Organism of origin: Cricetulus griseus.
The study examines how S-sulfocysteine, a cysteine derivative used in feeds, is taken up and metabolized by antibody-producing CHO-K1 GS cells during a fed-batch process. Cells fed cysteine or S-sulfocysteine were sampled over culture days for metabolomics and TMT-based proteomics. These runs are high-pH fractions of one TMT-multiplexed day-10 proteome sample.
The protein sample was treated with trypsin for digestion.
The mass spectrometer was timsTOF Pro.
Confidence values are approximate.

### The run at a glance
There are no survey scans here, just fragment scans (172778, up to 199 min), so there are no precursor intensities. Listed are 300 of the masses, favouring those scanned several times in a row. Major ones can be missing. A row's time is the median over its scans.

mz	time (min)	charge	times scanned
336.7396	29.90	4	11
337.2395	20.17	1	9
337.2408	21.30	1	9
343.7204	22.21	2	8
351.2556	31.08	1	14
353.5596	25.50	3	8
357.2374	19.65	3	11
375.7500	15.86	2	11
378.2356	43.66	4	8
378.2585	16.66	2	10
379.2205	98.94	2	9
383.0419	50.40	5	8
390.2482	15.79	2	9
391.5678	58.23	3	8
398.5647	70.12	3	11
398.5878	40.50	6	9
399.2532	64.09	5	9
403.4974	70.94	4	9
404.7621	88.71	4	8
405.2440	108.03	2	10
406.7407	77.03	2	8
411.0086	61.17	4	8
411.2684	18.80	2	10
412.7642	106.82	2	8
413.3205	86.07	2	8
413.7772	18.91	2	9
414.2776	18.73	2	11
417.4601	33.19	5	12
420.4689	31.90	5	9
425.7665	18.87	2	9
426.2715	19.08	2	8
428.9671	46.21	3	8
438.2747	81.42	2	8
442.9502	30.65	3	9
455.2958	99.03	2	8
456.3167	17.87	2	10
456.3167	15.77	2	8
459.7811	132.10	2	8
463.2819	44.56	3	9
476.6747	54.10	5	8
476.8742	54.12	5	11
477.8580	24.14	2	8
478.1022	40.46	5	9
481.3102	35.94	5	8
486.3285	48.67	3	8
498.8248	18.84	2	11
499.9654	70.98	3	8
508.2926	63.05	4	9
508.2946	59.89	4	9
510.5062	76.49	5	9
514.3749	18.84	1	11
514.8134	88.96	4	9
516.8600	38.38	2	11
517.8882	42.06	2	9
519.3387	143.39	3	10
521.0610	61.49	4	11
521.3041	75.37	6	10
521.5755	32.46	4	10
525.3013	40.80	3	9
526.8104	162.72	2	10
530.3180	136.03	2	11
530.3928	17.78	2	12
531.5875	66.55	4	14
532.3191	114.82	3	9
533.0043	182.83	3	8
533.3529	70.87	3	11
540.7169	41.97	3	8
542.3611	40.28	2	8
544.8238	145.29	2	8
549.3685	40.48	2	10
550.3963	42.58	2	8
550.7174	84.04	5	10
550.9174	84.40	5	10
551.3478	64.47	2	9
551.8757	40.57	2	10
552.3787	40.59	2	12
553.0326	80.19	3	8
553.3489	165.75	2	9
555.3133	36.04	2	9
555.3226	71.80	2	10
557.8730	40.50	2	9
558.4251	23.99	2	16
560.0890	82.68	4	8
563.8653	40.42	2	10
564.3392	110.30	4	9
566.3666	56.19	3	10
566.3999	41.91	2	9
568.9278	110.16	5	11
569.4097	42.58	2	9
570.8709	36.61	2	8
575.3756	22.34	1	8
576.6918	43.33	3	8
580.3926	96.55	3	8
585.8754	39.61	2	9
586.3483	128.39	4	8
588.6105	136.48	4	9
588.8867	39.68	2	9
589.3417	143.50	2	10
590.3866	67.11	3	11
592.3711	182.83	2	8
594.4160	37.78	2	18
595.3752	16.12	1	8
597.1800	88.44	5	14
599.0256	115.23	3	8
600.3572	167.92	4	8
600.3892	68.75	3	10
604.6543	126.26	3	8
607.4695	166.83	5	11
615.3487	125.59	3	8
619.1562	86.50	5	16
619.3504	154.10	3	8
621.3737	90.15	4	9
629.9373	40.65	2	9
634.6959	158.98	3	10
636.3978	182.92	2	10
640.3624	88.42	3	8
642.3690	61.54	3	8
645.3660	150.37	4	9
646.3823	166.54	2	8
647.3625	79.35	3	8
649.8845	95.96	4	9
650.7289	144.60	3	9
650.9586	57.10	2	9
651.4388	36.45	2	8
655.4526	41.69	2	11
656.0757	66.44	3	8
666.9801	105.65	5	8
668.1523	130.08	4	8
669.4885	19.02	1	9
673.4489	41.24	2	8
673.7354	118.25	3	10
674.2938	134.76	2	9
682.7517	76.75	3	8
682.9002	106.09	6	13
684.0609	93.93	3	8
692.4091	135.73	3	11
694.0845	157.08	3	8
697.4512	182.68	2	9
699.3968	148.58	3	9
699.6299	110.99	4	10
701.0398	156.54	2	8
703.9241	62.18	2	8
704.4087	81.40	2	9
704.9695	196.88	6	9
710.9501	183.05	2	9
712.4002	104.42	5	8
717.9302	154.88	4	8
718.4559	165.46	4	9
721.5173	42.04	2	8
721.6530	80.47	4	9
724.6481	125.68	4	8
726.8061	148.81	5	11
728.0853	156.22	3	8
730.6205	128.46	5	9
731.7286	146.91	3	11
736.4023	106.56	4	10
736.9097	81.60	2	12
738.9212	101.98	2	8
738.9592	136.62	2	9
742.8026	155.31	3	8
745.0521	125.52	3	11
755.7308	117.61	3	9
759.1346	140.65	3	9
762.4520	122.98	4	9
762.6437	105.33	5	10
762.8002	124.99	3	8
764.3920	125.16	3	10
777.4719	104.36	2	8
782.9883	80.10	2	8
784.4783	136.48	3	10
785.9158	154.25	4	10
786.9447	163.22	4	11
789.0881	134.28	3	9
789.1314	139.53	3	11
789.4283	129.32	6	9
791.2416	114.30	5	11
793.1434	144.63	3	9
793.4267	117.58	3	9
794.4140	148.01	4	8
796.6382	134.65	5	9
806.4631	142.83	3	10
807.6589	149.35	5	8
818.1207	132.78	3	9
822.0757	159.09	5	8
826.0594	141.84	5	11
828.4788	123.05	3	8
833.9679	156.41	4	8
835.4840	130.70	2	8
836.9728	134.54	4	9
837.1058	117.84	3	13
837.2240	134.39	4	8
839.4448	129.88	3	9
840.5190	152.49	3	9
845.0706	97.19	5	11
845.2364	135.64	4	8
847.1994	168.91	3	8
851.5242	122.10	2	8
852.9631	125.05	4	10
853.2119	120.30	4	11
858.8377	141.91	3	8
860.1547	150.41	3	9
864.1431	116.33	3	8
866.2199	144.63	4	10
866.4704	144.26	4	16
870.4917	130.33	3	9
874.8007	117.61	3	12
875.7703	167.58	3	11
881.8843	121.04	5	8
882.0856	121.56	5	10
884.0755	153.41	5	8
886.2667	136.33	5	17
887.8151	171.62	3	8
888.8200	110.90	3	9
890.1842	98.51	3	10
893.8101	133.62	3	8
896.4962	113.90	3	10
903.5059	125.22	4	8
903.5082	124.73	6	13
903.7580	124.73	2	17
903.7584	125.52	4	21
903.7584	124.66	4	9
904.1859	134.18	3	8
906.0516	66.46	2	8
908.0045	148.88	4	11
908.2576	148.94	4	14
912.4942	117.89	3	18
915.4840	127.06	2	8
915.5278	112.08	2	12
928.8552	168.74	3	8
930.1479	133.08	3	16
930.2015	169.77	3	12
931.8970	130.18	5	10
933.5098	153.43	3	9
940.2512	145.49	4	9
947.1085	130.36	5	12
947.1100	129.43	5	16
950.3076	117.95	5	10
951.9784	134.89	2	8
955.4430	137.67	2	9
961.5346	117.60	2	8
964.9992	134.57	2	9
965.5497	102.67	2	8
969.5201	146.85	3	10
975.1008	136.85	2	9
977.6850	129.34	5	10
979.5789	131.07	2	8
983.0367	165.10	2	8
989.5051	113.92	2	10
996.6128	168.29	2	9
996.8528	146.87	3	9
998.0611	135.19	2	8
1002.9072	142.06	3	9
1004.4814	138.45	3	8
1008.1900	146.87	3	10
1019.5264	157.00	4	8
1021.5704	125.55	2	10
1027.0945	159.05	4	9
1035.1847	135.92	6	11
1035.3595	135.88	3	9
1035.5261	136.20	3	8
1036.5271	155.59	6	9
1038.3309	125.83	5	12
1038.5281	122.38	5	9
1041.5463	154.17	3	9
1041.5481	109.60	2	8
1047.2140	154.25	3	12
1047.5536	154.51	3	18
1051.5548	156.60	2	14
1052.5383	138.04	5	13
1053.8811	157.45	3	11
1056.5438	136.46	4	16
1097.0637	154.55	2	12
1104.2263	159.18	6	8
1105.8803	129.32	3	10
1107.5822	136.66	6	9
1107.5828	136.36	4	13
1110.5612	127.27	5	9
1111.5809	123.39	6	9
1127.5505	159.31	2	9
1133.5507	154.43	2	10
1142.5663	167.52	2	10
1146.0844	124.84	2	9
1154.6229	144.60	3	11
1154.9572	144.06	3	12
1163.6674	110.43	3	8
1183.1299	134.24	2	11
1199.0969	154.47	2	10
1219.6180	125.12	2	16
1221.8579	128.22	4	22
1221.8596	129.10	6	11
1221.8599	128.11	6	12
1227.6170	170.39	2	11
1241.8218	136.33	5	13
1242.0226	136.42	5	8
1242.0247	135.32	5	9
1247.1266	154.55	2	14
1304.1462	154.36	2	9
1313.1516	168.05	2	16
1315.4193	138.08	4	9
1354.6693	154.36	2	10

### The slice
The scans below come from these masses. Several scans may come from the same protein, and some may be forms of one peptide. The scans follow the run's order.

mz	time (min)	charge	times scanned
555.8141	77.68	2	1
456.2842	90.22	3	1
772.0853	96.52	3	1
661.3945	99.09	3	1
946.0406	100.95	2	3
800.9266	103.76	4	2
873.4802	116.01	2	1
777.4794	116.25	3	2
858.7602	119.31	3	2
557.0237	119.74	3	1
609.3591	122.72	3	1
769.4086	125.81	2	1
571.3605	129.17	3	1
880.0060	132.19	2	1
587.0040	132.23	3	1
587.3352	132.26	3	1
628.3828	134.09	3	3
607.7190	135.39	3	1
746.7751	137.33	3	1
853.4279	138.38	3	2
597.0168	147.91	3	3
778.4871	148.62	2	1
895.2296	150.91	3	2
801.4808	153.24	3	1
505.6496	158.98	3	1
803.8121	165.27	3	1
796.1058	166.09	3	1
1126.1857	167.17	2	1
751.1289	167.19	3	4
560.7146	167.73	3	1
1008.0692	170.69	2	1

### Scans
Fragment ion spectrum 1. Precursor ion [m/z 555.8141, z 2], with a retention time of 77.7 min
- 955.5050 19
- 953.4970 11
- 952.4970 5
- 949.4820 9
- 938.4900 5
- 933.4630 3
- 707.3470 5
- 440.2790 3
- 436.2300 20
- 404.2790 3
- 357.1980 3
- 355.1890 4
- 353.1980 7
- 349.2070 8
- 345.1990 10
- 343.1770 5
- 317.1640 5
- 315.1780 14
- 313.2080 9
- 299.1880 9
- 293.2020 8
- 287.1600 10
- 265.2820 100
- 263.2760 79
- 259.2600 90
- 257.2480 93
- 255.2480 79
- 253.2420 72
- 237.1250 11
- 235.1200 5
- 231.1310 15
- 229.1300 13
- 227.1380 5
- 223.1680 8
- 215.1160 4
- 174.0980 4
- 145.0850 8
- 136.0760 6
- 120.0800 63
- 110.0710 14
Possible peptides: no confident match

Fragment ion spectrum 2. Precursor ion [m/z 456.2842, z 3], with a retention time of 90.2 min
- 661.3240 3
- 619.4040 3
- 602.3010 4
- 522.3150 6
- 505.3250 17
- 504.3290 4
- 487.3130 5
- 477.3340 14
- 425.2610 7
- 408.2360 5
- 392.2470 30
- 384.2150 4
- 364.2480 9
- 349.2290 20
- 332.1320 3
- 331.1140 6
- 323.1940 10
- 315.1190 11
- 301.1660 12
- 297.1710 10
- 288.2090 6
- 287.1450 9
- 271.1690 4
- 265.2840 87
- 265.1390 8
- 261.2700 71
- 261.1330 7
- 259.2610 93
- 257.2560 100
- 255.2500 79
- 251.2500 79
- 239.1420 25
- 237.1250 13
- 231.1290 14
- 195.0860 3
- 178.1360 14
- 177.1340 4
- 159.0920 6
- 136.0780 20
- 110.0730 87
Possible peptides: unknown

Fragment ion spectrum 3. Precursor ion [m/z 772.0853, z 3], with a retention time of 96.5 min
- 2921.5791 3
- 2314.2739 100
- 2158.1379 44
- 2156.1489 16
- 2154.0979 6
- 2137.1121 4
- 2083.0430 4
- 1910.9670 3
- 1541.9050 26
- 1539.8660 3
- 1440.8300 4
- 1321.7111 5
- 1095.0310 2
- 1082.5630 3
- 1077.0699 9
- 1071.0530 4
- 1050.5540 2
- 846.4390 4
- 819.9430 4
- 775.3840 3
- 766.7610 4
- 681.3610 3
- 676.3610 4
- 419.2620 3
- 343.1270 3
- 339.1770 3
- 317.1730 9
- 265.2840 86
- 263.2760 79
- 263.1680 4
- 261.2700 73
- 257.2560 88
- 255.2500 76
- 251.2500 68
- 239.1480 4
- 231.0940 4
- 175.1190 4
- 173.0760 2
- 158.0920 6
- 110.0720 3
Possible peptides:
* (tmtpro)-NAADK(tmtpro)VNFATWNQAR: weak
Ions assigned: 158.0920 y1-NH3; 676.3610 b4; 819.9430 y11 2+; 175.1190 y1; 775.3840 y6; 419.2620 b1; 1539.8660 b9

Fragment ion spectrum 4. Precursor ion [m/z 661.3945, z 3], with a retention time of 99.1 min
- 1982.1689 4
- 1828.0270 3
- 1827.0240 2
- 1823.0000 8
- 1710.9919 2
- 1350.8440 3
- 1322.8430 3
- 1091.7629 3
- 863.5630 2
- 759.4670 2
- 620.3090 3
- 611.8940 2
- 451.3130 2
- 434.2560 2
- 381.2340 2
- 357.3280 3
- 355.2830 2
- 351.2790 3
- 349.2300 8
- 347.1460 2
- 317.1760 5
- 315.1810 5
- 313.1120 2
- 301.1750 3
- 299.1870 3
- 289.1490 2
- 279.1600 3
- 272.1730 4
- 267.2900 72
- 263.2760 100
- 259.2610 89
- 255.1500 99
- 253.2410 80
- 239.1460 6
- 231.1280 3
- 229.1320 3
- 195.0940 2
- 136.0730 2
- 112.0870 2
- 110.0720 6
Possible peptides: no confident match

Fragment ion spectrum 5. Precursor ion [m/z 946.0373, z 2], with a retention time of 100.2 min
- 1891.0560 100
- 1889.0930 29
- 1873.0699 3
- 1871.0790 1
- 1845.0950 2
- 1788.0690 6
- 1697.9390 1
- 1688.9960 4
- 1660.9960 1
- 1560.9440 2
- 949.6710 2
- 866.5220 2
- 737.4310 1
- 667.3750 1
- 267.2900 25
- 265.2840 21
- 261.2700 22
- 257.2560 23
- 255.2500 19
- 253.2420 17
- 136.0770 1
Possible peptides:
* (tmtpro)-AYQC(cam)VVSLQSK(tmtpro): weak
Ions assigned: 1891.0560 p; 866.5220 y5; 667.3750 b3; 136.0770 immonium Y

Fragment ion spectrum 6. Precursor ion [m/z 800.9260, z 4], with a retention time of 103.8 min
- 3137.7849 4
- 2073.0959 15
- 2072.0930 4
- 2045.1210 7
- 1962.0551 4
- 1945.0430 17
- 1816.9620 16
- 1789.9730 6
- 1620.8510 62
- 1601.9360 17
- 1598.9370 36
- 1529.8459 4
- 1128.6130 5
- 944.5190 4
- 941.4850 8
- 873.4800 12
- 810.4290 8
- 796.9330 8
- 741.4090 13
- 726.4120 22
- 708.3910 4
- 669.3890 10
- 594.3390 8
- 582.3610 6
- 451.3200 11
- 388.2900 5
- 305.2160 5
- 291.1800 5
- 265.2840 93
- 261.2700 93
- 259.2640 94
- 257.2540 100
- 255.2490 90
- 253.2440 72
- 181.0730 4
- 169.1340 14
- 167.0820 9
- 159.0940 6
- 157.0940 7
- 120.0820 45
Possible peptides:
* (tmtpro)-TTSFAESC(cam)K(tmtpro)PVQQPSAFGSMK(tmtpro): very strong
Ions assigned: 1620.8510 b9; 120.0820 immonium F; 726.4120 y4; 1945.0430 b12; 1816.9620 b11; 2073.0959 b13; 741.4090 b4; 873.4800 y5; 451.3200 y1; 669.3890 y3; 594.3390 b3; 941.4850 b6; 582.3610 y2; 305.2160 cleaved tag; 1128.6130 y8; 708.3910 y4-H2O; 944.5190 y6

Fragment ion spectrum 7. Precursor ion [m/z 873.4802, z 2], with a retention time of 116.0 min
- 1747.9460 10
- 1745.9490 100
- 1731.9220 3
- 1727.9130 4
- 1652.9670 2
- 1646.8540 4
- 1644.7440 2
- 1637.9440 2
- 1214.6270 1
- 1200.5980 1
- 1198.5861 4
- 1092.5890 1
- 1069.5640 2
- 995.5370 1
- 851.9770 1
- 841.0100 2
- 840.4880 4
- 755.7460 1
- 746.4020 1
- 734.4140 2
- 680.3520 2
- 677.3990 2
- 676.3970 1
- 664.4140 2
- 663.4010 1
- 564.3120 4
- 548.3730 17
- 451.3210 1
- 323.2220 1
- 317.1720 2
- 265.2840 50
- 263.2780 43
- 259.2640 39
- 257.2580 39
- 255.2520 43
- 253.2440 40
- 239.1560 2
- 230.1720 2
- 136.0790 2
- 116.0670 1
Possible peptides:
* (tmtpro)-QMIGWYDPK(tmtpro): moderate
Ions assigned: 1745.9490 p; 548.3730 y2; 564.3120 b2; 1198.5861 b7; 734.4140 b4; 677.3990 b3; 1069.5640 y6; 663.4010 y3; 451.3210 y1

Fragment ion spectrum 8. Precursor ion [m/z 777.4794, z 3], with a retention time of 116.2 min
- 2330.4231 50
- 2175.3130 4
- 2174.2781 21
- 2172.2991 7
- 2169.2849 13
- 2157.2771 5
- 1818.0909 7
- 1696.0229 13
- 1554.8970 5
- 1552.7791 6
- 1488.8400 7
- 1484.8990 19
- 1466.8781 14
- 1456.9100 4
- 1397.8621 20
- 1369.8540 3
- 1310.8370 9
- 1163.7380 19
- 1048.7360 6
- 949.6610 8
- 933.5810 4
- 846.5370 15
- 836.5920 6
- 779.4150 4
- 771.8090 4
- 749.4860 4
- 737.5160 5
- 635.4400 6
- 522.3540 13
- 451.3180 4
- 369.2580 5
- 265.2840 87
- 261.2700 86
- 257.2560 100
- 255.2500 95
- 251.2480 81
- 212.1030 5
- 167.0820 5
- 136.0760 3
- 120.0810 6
Possible peptides:
* (tmtpro)-K(tmtpro)VIVDFSSPNIAK(tmtpro): very strong
Ions assigned: 2330.4231 p; 1397.8621 b7; 1484.8990 b8; 846.5370 y5; 1466.8781 b8-H2O; 1696.0229 b10; 522.3540 y2; 1310.8370 b6; 949.6610 b3; 635.4400 y3; 836.5920 b2; 1048.7360 b4; 120.0810 immonium F; 737.5160 b1; 369.2580 b1 2+; 771.8090 p-NH3 3+; 451.3180 y1; 1456.9100 a8; 749.4860 y4; 933.5810 y6

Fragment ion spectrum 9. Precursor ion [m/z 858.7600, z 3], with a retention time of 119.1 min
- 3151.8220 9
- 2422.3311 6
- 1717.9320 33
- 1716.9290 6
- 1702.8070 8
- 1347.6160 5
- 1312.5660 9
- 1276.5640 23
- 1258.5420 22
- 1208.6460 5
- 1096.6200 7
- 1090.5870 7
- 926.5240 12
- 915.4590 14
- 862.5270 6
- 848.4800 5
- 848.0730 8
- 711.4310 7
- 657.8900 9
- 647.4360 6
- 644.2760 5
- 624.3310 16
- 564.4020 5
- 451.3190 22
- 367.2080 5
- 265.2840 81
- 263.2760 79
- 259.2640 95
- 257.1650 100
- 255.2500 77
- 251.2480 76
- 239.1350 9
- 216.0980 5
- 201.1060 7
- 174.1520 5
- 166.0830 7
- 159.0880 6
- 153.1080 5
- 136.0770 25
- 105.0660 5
Possible peptides:
* (tmtpro)-FGDYQC(cam)NSAMGISQM(ox)LK(tmtpro): very strong
Ions assigned: 136.0770 immonium Y; 1276.5640 b8; 451.3190 y1; 1258.5420 b8-H2O; 624.3310 b3; 915.4590 b5; 926.5240 y5; 711.4310 y3; 1096.6200 y7; 647.4360 y3-CH4SO; 862.5270 y5-CH4SO; 564.4020 y2; 1347.6160 b9

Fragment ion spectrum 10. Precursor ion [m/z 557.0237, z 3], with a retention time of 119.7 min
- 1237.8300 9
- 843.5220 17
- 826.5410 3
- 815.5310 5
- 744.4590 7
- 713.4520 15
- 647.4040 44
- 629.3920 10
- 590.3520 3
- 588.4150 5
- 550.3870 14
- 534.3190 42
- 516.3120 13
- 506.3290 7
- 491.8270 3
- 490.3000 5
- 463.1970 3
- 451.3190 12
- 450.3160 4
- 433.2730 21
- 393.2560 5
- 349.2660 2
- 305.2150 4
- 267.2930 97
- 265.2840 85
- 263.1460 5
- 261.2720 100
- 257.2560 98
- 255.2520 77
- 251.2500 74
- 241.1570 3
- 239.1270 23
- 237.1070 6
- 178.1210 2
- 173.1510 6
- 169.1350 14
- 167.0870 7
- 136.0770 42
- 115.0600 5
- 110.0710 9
Possible peptides:
* (tmtpro)-QTLPVIYVK(tmtpro): very strong
Ions assigned: 647.4040 b3; 534.3190 b2; 136.0770 immonium Y; 433.2730 b1; 843.5220 b5; 713.4520 y3; 550.3870 y2; 516.3120 b2-H2O; 451.3190 y1; 629.3920 b3-H2O; 744.4590 b4; 506.3290 a2; 815.5310 a5; 305.2150 cleaved tag; 826.5410 y4

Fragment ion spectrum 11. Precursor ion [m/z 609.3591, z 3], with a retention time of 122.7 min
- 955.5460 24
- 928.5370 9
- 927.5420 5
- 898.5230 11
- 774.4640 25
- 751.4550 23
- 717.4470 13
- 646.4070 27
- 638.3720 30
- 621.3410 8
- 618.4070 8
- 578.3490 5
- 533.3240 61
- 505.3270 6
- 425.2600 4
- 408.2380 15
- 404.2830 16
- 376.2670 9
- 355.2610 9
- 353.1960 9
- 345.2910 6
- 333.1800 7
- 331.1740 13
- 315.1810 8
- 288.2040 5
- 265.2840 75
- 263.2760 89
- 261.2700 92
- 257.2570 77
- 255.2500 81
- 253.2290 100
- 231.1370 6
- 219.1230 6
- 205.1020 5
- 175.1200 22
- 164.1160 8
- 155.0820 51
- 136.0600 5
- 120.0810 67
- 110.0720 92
Possible peptides:
* (tmtpro)-VEIAGPGFINVHLR: very strong
Ions assigned: 110.0720 immonium H; 120.0810 immonium F; 533.3240 b2; 155.0820 GP internal; 638.3720 y5; 646.4070 b3; 774.4640 b5; 955.5460 y8; 751.4550 y6; 175.1200 y1; 404.2830 b1; 408.2380 y3-NH3; 717.4470 b4; 898.5230 y7; 928.5370 b7; 618.4070 a3; 621.3410 y5-NH3; 505.3270 a2; 288.2040 y2; 425.2600 y3

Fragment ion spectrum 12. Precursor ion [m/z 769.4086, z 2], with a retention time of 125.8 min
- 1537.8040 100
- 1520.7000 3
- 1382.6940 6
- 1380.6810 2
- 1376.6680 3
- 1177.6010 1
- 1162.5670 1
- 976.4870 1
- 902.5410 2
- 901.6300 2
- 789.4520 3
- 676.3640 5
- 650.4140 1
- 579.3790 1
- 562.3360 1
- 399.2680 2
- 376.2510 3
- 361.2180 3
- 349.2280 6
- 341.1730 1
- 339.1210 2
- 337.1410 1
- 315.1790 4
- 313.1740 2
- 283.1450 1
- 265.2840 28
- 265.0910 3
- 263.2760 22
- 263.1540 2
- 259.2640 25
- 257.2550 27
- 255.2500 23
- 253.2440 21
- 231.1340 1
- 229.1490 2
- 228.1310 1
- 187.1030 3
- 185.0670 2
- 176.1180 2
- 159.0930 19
Possible peptides:
* (tmtpro)-AWNLIC(cam)DVSR: strong
Ions assigned: 1537.8040 p; 159.0930 immonium W; 676.3640 b3; 361.2180 y3; 789.4520 b4; 376.2510 b1; 902.5410 b5; 562.3360 b2; 1162.5670 y9; 976.4870 y8; 1177.6010 b7

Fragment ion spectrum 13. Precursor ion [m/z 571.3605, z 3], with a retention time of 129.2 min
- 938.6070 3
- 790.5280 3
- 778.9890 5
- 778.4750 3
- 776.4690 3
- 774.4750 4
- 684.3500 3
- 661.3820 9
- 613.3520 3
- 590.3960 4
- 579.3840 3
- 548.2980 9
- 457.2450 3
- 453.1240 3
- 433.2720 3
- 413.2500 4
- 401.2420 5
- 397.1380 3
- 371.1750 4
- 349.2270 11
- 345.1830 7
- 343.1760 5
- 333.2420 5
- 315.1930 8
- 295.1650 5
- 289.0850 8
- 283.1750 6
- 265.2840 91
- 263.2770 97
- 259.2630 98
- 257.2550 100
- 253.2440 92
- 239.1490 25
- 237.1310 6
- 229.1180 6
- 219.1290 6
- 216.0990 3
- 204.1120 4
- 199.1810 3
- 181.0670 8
Possible peptides:
* (tmtpro)-QDILAIFK(tmtpro)R: strong
Ions assigned: 548.2980 b2; 661.3820 b3; 590.3960 y2-NH3; 938.6070 y5; 433.2720 b1

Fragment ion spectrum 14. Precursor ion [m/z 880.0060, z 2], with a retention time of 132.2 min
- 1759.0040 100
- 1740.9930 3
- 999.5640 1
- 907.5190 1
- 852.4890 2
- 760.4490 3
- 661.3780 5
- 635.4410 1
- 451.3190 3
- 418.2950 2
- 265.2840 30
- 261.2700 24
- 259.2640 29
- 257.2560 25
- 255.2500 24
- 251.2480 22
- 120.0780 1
Possible peptides:
* (tmtpro)-LQDVFGC(cam)AIK(tmtpro): strong
Ions assigned: 1759.0040 p; 661.3780 b3; 451.3190 y1; 760.4490 b4; 852.4890 y5; 418.2950 b1; 120.0780 immonium F; 635.4410 y3; 907.5190 b5; 999.5640 y6

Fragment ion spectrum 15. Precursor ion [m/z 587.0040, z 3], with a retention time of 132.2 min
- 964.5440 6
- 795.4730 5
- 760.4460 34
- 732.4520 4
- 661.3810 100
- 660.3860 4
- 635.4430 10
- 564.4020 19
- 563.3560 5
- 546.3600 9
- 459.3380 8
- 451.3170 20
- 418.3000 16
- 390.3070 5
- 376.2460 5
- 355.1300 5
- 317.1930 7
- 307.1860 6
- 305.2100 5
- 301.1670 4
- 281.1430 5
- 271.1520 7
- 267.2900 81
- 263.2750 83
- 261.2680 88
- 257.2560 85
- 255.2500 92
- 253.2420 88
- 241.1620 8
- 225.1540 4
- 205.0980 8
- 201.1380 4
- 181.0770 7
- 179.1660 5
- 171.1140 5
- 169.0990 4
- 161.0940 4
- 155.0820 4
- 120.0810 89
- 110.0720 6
Same neutral mass as scan 14, at another charge and at about the same time. Shared peaks include that scan's b1, b3, b4, y1 and y3.
Possible peptides:
* (tmtpro)-LQDVFGC(cam)AIK(tmtpro): very strong
Ions assigned: 661.3810 b3; 120.0810 immonium F; 760.4460 b4; 451.3170 y1; 564.4020 y2; 418.3000 b1; 635.4430 y3; 546.3600 b2; 964.5440 b6; 390.3070 a1; 795.4730 y4

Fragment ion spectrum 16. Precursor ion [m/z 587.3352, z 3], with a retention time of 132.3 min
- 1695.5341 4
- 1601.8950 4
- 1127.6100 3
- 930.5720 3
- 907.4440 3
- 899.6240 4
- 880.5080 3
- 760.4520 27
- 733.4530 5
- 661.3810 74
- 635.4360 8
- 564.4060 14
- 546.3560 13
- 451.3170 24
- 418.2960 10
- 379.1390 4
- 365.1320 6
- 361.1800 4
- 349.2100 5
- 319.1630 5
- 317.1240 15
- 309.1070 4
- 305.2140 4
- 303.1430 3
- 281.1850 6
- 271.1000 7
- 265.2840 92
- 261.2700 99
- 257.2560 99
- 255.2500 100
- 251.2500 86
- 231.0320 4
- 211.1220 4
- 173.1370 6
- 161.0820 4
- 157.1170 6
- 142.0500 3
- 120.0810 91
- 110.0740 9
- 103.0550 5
Possible peptides:
* (tmtpro)-LQDVFGC(cam)AIK(tmtpro) picked at isotope +1: strong
Ions assigned: 120.0810 immonium F; 661.3810 b3; 760.4520 b4; 451.3170 y1; 564.4060 y2; 546.3560 b2; 418.2960 b1; 635.4360 y3; 305.2140 cleaved tag

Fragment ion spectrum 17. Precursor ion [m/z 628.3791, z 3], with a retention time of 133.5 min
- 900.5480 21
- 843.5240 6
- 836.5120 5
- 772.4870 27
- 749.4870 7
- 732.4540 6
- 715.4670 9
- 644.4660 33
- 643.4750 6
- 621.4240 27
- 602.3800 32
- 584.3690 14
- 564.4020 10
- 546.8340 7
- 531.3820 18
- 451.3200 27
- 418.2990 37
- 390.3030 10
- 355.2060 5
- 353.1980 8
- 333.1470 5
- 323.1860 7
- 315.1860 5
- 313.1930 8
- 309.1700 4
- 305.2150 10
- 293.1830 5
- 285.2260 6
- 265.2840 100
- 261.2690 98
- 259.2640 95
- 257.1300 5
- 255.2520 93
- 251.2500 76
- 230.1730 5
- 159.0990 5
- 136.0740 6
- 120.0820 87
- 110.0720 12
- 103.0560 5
Possible peptides:
* (tmtpro)-LPSLGAGFSQGLK(tmtpro): very strong
Ions assigned: 120.0820 immonium F; 418.2990 b1; 602.3800 b3; 621.4240 y3; 451.3200 y1; 772.4870 b5; 900.5480 b7; 584.3690 b3-H2O; 564.4020 y2; 305.2150 cleaved tag; 390.3030 a1; 715.4670 b4; 749.4870 y4; 732.4540 y4-NH3; 843.5240 b6; 836.5120 y5

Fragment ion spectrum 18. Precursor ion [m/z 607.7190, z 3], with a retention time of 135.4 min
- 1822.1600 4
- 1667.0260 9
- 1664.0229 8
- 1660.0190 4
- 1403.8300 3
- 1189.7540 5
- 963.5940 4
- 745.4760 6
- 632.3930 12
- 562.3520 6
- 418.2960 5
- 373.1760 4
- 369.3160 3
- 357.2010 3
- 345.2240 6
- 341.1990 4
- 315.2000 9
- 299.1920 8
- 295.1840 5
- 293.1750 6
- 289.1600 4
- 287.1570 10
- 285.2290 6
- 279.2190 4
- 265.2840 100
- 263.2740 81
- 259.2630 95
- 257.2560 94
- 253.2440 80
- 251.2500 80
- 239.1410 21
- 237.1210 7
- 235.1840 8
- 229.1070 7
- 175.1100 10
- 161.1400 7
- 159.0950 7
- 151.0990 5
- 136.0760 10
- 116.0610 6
Possible peptides:
* (tmtpro)-LVDLLGEGLK(tmtpro)R: strong
Ions assigned: 632.3930 b3; 745.4760 b4; 1189.7540 y8; 418.2960 b1; 963.5940 y6; 1403.8300 y10

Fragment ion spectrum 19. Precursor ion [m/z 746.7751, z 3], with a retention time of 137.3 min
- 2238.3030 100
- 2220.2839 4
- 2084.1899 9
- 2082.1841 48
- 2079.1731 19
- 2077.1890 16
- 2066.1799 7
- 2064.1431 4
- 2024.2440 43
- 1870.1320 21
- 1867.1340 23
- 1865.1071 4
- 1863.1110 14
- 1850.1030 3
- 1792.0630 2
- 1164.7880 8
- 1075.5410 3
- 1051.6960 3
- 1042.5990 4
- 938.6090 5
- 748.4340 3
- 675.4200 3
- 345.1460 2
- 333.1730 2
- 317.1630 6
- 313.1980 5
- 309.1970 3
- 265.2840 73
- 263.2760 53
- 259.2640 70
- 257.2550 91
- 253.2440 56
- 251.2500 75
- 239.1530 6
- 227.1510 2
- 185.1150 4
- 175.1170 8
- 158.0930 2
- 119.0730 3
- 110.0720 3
Possible peptides:
* (ac)-GDPSK(tmtpro)QDILAIFK(tmtpro)R: strong
Ions assigned: 2238.3030 p; 2024.2440 y12; 1164.7880 y7; 175.1170 y1; 938.6090 y5; 1051.6960 y6; 675.4200 y12 3+; 158.0930 y1-NH3

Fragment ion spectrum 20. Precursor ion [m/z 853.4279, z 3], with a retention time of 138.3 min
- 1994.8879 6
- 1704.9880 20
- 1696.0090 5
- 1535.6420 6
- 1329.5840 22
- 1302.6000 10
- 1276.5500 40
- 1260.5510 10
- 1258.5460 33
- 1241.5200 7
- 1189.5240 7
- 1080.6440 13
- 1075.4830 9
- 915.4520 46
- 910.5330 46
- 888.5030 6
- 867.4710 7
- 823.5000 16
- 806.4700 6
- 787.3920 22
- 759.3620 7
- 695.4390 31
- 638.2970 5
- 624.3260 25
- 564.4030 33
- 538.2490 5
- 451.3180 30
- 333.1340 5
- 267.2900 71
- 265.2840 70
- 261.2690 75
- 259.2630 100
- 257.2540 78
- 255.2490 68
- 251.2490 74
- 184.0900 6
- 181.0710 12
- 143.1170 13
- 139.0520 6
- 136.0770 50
Compared with scan 9, this peptide measures about 16.00 Da lighter. Shared peaks include that scan's b3, b5, b8, y1 and y2. Moved by the same mass: scan 9's y3 to 695.4390, y5 to 910.5330, y7 to 1080.6440.
Possible peptides:
* (tmtpro)-FGDYQC(cam)NSAMGISQMLK(tmtpro): very strong
Ions assigned: 136.0770 immonium Y; 915.4520 b5; 910.5330 y5; 1276.5500 b8; 564.4030 y2; 1258.5460 b8-H2O; 695.4390 y3; 451.3180 y1; 624.3260 b3; 787.3920 b4; 1329.5840 b9-H2O; 823.5000 y4; 1080.6440 y7; 1075.4830 b6; 1189.5240 b7; 1535.6420 b11; 1994.8879 b15; 806.4700 y4-NH3

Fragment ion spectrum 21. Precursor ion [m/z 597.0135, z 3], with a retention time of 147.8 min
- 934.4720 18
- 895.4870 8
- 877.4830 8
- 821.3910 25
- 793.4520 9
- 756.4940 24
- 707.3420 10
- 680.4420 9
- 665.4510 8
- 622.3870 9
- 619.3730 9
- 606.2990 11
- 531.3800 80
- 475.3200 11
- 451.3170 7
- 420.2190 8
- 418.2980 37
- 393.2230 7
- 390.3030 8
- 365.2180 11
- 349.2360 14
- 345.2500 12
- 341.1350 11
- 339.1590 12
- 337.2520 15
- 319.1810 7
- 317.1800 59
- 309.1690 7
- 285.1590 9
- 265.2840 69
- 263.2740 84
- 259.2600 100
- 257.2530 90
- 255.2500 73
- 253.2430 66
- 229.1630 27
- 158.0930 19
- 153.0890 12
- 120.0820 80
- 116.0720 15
Possible peptides:
* (tmtpro)-LLPQVLNTWSTGR: very strong
Ions assigned: 531.3800 b2; 418.2980 b1; 821.3910 y7; 756.4940 b4; 158.0930 y1-NH3; 934.4720 y8; 606.2990 y5; 707.3420 y6; 420.2190 y4; 390.3030 a1

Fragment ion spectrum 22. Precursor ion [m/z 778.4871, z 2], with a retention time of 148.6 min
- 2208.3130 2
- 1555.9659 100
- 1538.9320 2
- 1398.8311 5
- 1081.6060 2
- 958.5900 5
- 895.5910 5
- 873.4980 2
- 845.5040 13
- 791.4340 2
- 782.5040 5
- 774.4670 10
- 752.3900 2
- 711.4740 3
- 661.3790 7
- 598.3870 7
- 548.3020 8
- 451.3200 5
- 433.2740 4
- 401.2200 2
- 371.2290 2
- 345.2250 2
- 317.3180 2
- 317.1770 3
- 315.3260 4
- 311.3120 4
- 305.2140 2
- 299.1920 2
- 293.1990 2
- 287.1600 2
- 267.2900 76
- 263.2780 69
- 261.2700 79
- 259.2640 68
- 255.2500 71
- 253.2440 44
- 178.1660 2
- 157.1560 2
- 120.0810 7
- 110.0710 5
Against scan 13, the neutral mass is about 156.10 Da lighter. The peaks in common include scan 13's b1, b2 and b3. Moved by the same mass: scan 13's y5 to 782.5040 (y4 here).
Possible peptides:
* (tmtpro)-QDILAIFK(tmtpro): strong
Ions assigned: 1555.9659 p; 845.5040 b5; 774.4670 b4; 548.3020 b2; 120.0810 immonium F; 661.3790 b3; 598.3870 y2; 451.3200 y1; 895.5910 y5; 782.5040 y4; 958.5900 b6; 433.2740 b1; 711.4740 y3; 305.2140 cleaved tag

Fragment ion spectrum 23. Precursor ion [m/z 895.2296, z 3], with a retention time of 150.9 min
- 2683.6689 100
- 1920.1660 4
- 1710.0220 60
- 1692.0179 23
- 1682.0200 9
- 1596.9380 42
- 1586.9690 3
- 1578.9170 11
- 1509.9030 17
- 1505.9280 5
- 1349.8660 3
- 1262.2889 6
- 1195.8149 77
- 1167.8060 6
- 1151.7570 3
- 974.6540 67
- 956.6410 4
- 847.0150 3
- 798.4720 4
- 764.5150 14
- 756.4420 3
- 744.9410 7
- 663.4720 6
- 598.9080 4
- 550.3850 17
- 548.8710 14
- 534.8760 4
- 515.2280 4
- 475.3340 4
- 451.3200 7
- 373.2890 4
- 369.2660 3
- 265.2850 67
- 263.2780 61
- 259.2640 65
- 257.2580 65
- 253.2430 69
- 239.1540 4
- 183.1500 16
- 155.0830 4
Possible peptides:
* (tmtpro)-K(tmtpro)IVFVPGC(cam)SIPLTIVK(tmtpro): very strong
Ions assigned: 2683.6689 p; 1195.8149 b5; 974.6540 y6; 1710.0220 b10; 1596.9380 b9; 1692.0179 b10-H2O; 550.3850 y2; 1509.9030 b8; 764.5150 y4; 548.8710 b4 2+; 1578.9170 b9-H2O; 1682.0200 a10; 744.9410 y11 2+; 451.3200 y1; 1167.8060 a5; 663.4720 y3; 956.6410 y6-H2O; 515.2280 PGC(cam)SI internal; 155.0830 PG internal; 1920.1660 b12; 475.3340 b3 2+; 1349.8660 b7; 369.2660 b1 2+; 847.0150 b10-NH3 2+

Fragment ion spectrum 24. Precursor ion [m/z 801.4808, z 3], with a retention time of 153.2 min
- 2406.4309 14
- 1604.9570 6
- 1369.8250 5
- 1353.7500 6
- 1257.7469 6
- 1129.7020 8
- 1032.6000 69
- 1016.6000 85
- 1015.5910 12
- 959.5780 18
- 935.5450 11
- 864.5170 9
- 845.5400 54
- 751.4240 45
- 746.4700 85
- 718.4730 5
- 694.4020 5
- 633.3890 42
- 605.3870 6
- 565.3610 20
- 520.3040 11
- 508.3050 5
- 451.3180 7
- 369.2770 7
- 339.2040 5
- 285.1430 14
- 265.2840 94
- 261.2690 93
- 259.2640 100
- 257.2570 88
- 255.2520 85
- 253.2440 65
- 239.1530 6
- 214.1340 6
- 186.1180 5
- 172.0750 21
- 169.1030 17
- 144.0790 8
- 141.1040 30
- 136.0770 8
Possible peptides:
* (tmtpro)-TNLLVNGIQLPALGENK(tmtpro): very strong
Ions assigned: 746.4700 b4; 1016.6000 b7; 1032.6000 y7; 845.5400 b5; 751.4240 y4; 633.3890 b3; 565.3610 y2; 959.5780 b6; 520.3040 b2; 935.5450 y6; 864.5170 y5; 451.3180 y1; 1257.7469 b9; 605.3870 a3; 718.4730 a4; 694.4020 y3; 339.2040 QLP internal

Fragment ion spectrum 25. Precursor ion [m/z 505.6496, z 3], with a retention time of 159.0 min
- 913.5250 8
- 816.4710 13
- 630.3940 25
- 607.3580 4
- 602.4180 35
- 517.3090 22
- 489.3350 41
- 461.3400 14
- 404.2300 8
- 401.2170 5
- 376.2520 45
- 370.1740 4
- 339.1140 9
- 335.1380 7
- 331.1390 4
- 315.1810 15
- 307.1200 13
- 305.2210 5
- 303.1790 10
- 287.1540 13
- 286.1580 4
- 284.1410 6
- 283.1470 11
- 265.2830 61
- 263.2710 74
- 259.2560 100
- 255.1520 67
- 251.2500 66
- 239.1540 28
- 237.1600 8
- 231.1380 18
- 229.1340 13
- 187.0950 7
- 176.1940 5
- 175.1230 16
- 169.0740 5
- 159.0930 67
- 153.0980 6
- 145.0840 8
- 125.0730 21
Possible peptides:
* (tmtpro)-ALLPWLLTQR: very strong
Ions assigned: 159.0930 immonium W; 376.2520 b1; 489.3350 b2; 602.4180 b3; 630.3940 y5; 517.3090 y4; 461.3400 a2; 816.4710 y6; 303.1790 y2; 913.5250 y7; 404.2300 y3

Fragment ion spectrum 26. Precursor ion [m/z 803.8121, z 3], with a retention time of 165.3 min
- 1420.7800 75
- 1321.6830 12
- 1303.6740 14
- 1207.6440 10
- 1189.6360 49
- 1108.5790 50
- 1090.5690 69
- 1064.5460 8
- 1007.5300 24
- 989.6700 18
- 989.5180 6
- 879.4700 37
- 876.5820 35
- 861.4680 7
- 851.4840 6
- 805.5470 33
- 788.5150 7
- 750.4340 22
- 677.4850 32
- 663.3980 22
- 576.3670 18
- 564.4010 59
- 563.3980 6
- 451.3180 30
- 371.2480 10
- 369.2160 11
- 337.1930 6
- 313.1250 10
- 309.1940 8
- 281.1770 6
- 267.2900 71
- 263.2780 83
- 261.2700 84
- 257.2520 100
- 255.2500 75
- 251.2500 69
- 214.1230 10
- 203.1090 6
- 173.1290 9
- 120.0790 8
Possible peptides:
* (tmtpro)-TGLSSEQTVNVLAQILK(tmtpro): very strong
Ions assigned: 1090.5690 b8-H2O; 564.4010 y2; 1108.5790 b8; 1189.6360 b9-H2O; 879.4700 b6; 876.5820 y5; 805.5470 y4; 677.4850 y3; 451.3180 y1; 1007.5300 b7; 663.3980 b4; 750.4340 b5; 989.6700 y6; 576.3670 b3; 1303.6740 b10-H2O; 1321.6830 b10; 1207.6440 b9; 788.5150 y4-NH3; 861.4680 b6-H2O; 989.5180 b7-H2O

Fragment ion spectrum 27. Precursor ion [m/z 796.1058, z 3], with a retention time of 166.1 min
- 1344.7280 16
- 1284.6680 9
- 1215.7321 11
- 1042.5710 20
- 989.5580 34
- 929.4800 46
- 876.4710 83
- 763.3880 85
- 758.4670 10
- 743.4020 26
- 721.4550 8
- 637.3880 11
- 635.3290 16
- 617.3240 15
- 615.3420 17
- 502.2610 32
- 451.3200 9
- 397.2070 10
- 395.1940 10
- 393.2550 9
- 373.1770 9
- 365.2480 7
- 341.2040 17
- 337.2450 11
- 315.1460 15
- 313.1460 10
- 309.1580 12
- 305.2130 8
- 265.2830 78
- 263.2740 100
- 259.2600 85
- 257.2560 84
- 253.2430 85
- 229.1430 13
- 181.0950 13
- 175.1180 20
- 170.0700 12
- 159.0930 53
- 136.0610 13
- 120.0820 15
Possible peptides:
* (tmtpro)-DNTQLLINQLWQLPTER: very strong
Ions assigned: 763.3880 b4; 876.4710 b5; 159.0930 immonium W; 929.4800 y7; 989.5580 b6; 502.2610 y4; 743.4020 y6; 175.1180 y1; 1042.5710 y8; 615.3420 y5; 1344.7280 b9; 635.3290 b3; 315.1460 WQ internal; 617.3240 b3-H2O; 1284.6680 y10; 305.2130 cleaved tag

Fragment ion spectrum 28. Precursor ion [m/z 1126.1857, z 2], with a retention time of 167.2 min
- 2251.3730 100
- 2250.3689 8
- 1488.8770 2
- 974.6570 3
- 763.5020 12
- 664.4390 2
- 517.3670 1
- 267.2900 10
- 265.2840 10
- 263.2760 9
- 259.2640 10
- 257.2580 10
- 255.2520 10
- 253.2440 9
Possible peptides:
* (tmtpro)-IVFVPGC(cam)SIPLTIVK(tmtpro): strong
Ions assigned: 2251.3730 p; 763.5020 b4; 974.6570 y6; 664.4390 b3; 1488.8770 y11; 517.3670 b2

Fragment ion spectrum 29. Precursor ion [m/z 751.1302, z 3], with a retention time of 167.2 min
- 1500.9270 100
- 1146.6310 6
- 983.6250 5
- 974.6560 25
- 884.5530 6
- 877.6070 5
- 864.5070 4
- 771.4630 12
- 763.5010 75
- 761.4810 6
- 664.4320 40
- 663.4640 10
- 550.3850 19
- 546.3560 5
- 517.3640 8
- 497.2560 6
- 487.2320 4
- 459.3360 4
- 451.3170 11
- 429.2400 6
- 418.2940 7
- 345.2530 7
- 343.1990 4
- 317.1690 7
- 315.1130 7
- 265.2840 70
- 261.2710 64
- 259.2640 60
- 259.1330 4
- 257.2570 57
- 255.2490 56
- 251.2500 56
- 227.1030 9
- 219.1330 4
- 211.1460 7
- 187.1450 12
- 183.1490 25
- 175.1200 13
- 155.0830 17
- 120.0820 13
Same neutral mass as scan 28, at another charge and at about the same time. The peaks in common include scan 28's b2, b3, b4 and y6.
Possible peptides:
* (tmtpro)-IVFVPGC(cam)SIPLTIVK(tmtpro): very strong
Ions assigned: 763.5010 b4; 664.4320 b3; 974.6560 y6; 550.3850 y2; 120.0820 immonium F; 451.3170 y1; 663.4640 y3; 517.3640 b2; 315.1130 PGC(cam) internal; 418.2940 b1; 1146.6310 b8-H2O; 877.6070 y5
Looks chimeric with: (tmtpro)-LAGPQLVQMFIGDGAK(tmtpro), charge 3, m/z 751.77; its peaks: 546.3560 b3; 771.4630 b5; 864.5070 y6; 884.5530 b6

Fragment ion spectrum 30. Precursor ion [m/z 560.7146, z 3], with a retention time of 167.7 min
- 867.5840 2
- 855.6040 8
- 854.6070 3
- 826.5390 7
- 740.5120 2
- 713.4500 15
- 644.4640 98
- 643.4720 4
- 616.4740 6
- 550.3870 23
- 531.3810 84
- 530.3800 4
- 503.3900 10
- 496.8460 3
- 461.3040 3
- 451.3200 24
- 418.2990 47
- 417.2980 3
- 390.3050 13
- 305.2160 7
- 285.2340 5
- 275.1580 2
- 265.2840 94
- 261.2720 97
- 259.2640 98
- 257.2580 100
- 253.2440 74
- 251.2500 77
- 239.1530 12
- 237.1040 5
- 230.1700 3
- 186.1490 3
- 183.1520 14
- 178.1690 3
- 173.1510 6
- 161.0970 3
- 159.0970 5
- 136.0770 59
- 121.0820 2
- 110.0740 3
Possible peptides:
* (tmtpro)-LIIPIIYVK(tmtpro): very strong
Ions assigned: 644.4640 b3; 531.3810 b2; 136.0770 immonium Y; 418.2990 b1; 451.3200 y1; 550.3870 y2; 713.4500 y3; 390.3050 a1; 503.3900 a2; 826.5390 y4; 305.2160 cleaved tag; 616.4740 a3; 854.6070 b5

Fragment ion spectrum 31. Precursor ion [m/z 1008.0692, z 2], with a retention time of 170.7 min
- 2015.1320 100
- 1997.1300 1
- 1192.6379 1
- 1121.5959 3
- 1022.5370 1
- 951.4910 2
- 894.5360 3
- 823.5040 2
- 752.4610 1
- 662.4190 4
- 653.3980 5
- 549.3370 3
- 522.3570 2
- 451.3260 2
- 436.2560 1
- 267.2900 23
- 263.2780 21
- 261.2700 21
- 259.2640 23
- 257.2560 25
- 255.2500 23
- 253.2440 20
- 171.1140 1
Possible peptides:
* (tmtpro)-MLLC(cam)EAVAAVMAK(tmtpro): strong
Ions assigned: 2015.1320 p; 653.3980 y3; 662.4190 b3; 894.5360 y6; 1121.5959 b7; 549.3370 b2; 823.5040 y5; 522.3570 y2; 451.3260 y1; 951.4910 b5; 436.2560 b1; 1192.6379 b8; 752.4610 y4; 1022.5370 b6

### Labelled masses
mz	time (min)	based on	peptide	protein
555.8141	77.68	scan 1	unlabelled	-
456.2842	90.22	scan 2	unlabelled	-
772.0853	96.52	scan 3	(tmtpro)-NAADK(tmtpro)VNFATWNQAR (uncertain)	Gtf2f1, if the peptide is right
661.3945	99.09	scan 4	unlabelled	-
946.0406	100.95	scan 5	(tmtpro)-AYQC(cam)VVSLQSK(tmtpro) (uncertain)	RARS1, if the peptide is right
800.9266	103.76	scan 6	(tmtpro)-TTSFAESC(cam)K(tmtpro)PVQQPSAFGSMK(tmtpro)	Gsk3b
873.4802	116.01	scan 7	(tmtpro)-QMIGWYDPK(tmtpro) (uncertain)	RARS1, if the peptide is right
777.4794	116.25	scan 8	(tmtpro)-K(tmtpro)VIVDFSSPNIAK(tmtpro)	RARS1
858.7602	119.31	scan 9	(tmtpro)-FGDYQC(cam)NSAMGISQM(ox)LK(tmtpro)	RARS1
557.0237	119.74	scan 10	(tmtpro)-QTLPVIYVK(tmtpro)	Gsk3b
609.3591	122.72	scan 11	(tmtpro)-VEIAGPGFINVHLR	RARS1
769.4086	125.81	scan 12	(tmtpro)-AWNLIC(cam)DVSR	RARS1
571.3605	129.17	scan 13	(tmtpro)-QDILAIFK(tmtpro)R	Arfgap3
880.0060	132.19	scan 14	(tmtpro)-LQDVFGC(cam)AIK(tmtpro)	RARS1
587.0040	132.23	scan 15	(tmtpro)-LQDVFGC(cam)AIK(tmtpro)	RARS1
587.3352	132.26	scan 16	(tmtpro)-LQDVFGC(cam)AIK(tmtpro) picked at isotope +1	RARS1
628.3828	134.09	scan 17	(tmtpro)-LPSLGAGFSQGLK(tmtpro)	Pelp1
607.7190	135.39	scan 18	(tmtpro)-LVDLLGEGLK(tmtpro)R	RARS1
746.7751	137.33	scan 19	(ac)-GDPSK(tmtpro)QDILAIFK(tmtpro)R	Arfgap3
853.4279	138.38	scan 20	(tmtpro)-FGDYQC(cam)NSAMGISQMLK(tmtpro)	RARS1
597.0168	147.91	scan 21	(tmtpro)-LLPQVLNTWSTGR	Pelp1
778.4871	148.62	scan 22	(tmtpro)-QDILAIFK(tmtpro)	Arfgap3
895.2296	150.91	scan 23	(tmtpro)-K(tmtpro)IVFVPGC(cam)SIPLTIVK(tmtpro)	RARS1
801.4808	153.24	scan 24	(tmtpro)-TNLLVNGIQLPALGENK(tmtpro)	RARS1
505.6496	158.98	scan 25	(tmtpro)-ALLPWLLTQR	Trmt2a
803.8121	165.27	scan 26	(tmtpro)-TGLSSEQTVNVLAQILK(tmtpro)	Gtf2f1
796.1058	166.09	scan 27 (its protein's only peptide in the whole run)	(tmtpro)-DNTQLLINQLWQLPTER	Rrs1 (rests on one peptide)
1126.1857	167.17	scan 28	(tmtpro)-IVFVPGC(cam)SIPLTIVK(tmtpro)	RARS1
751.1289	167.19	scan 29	(tmtpro)-IVFVPGC(cam)SIPLTIVK(tmtpro)	RARS1
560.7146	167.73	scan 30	(tmtpro)-LIIPIIYVK(tmtpro)	a variant or close relative of Gsk3b
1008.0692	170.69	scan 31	(tmtpro)-MLLC(cam)EAVAAVMAK(tmtpro)	RARS1

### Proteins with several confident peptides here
- Scans 6, 10 and 30: 3 peptides of Glycogen synthase kinase-3 beta (Gsk3b, A0A9J7K7C7) or of its close relatives.
- Scans 8, 9, 11, 12, 14, 15, 16, 18, 20, 23, 24, 28, 29 and 31: 10 peptides of Arginine--tRNA ligase, cytoplasmic (RARS1, P37880). These scans cover residues 81-90, 111-127, 155-168, 177-206, 308-317, 363-378, 463-473 and 636-648 of its 661 residues. Scans 5 and 7 may belong here too.
- Scans 13, 19 and 22: 3 peptides of ADP-ribosylation factor GTPase-activating protein 3 (Arfgap3, G3HXT1). These scans cover residues 2-15 of its 517 residues.
- Scans 17 and 21: 2 peptides of Proline-, glutamic acid- and leucine-rich protein 1 (Pelp1, A0A8C2LCM9). These scans cover residues 243-255 and 402-414 of its 1141 residues.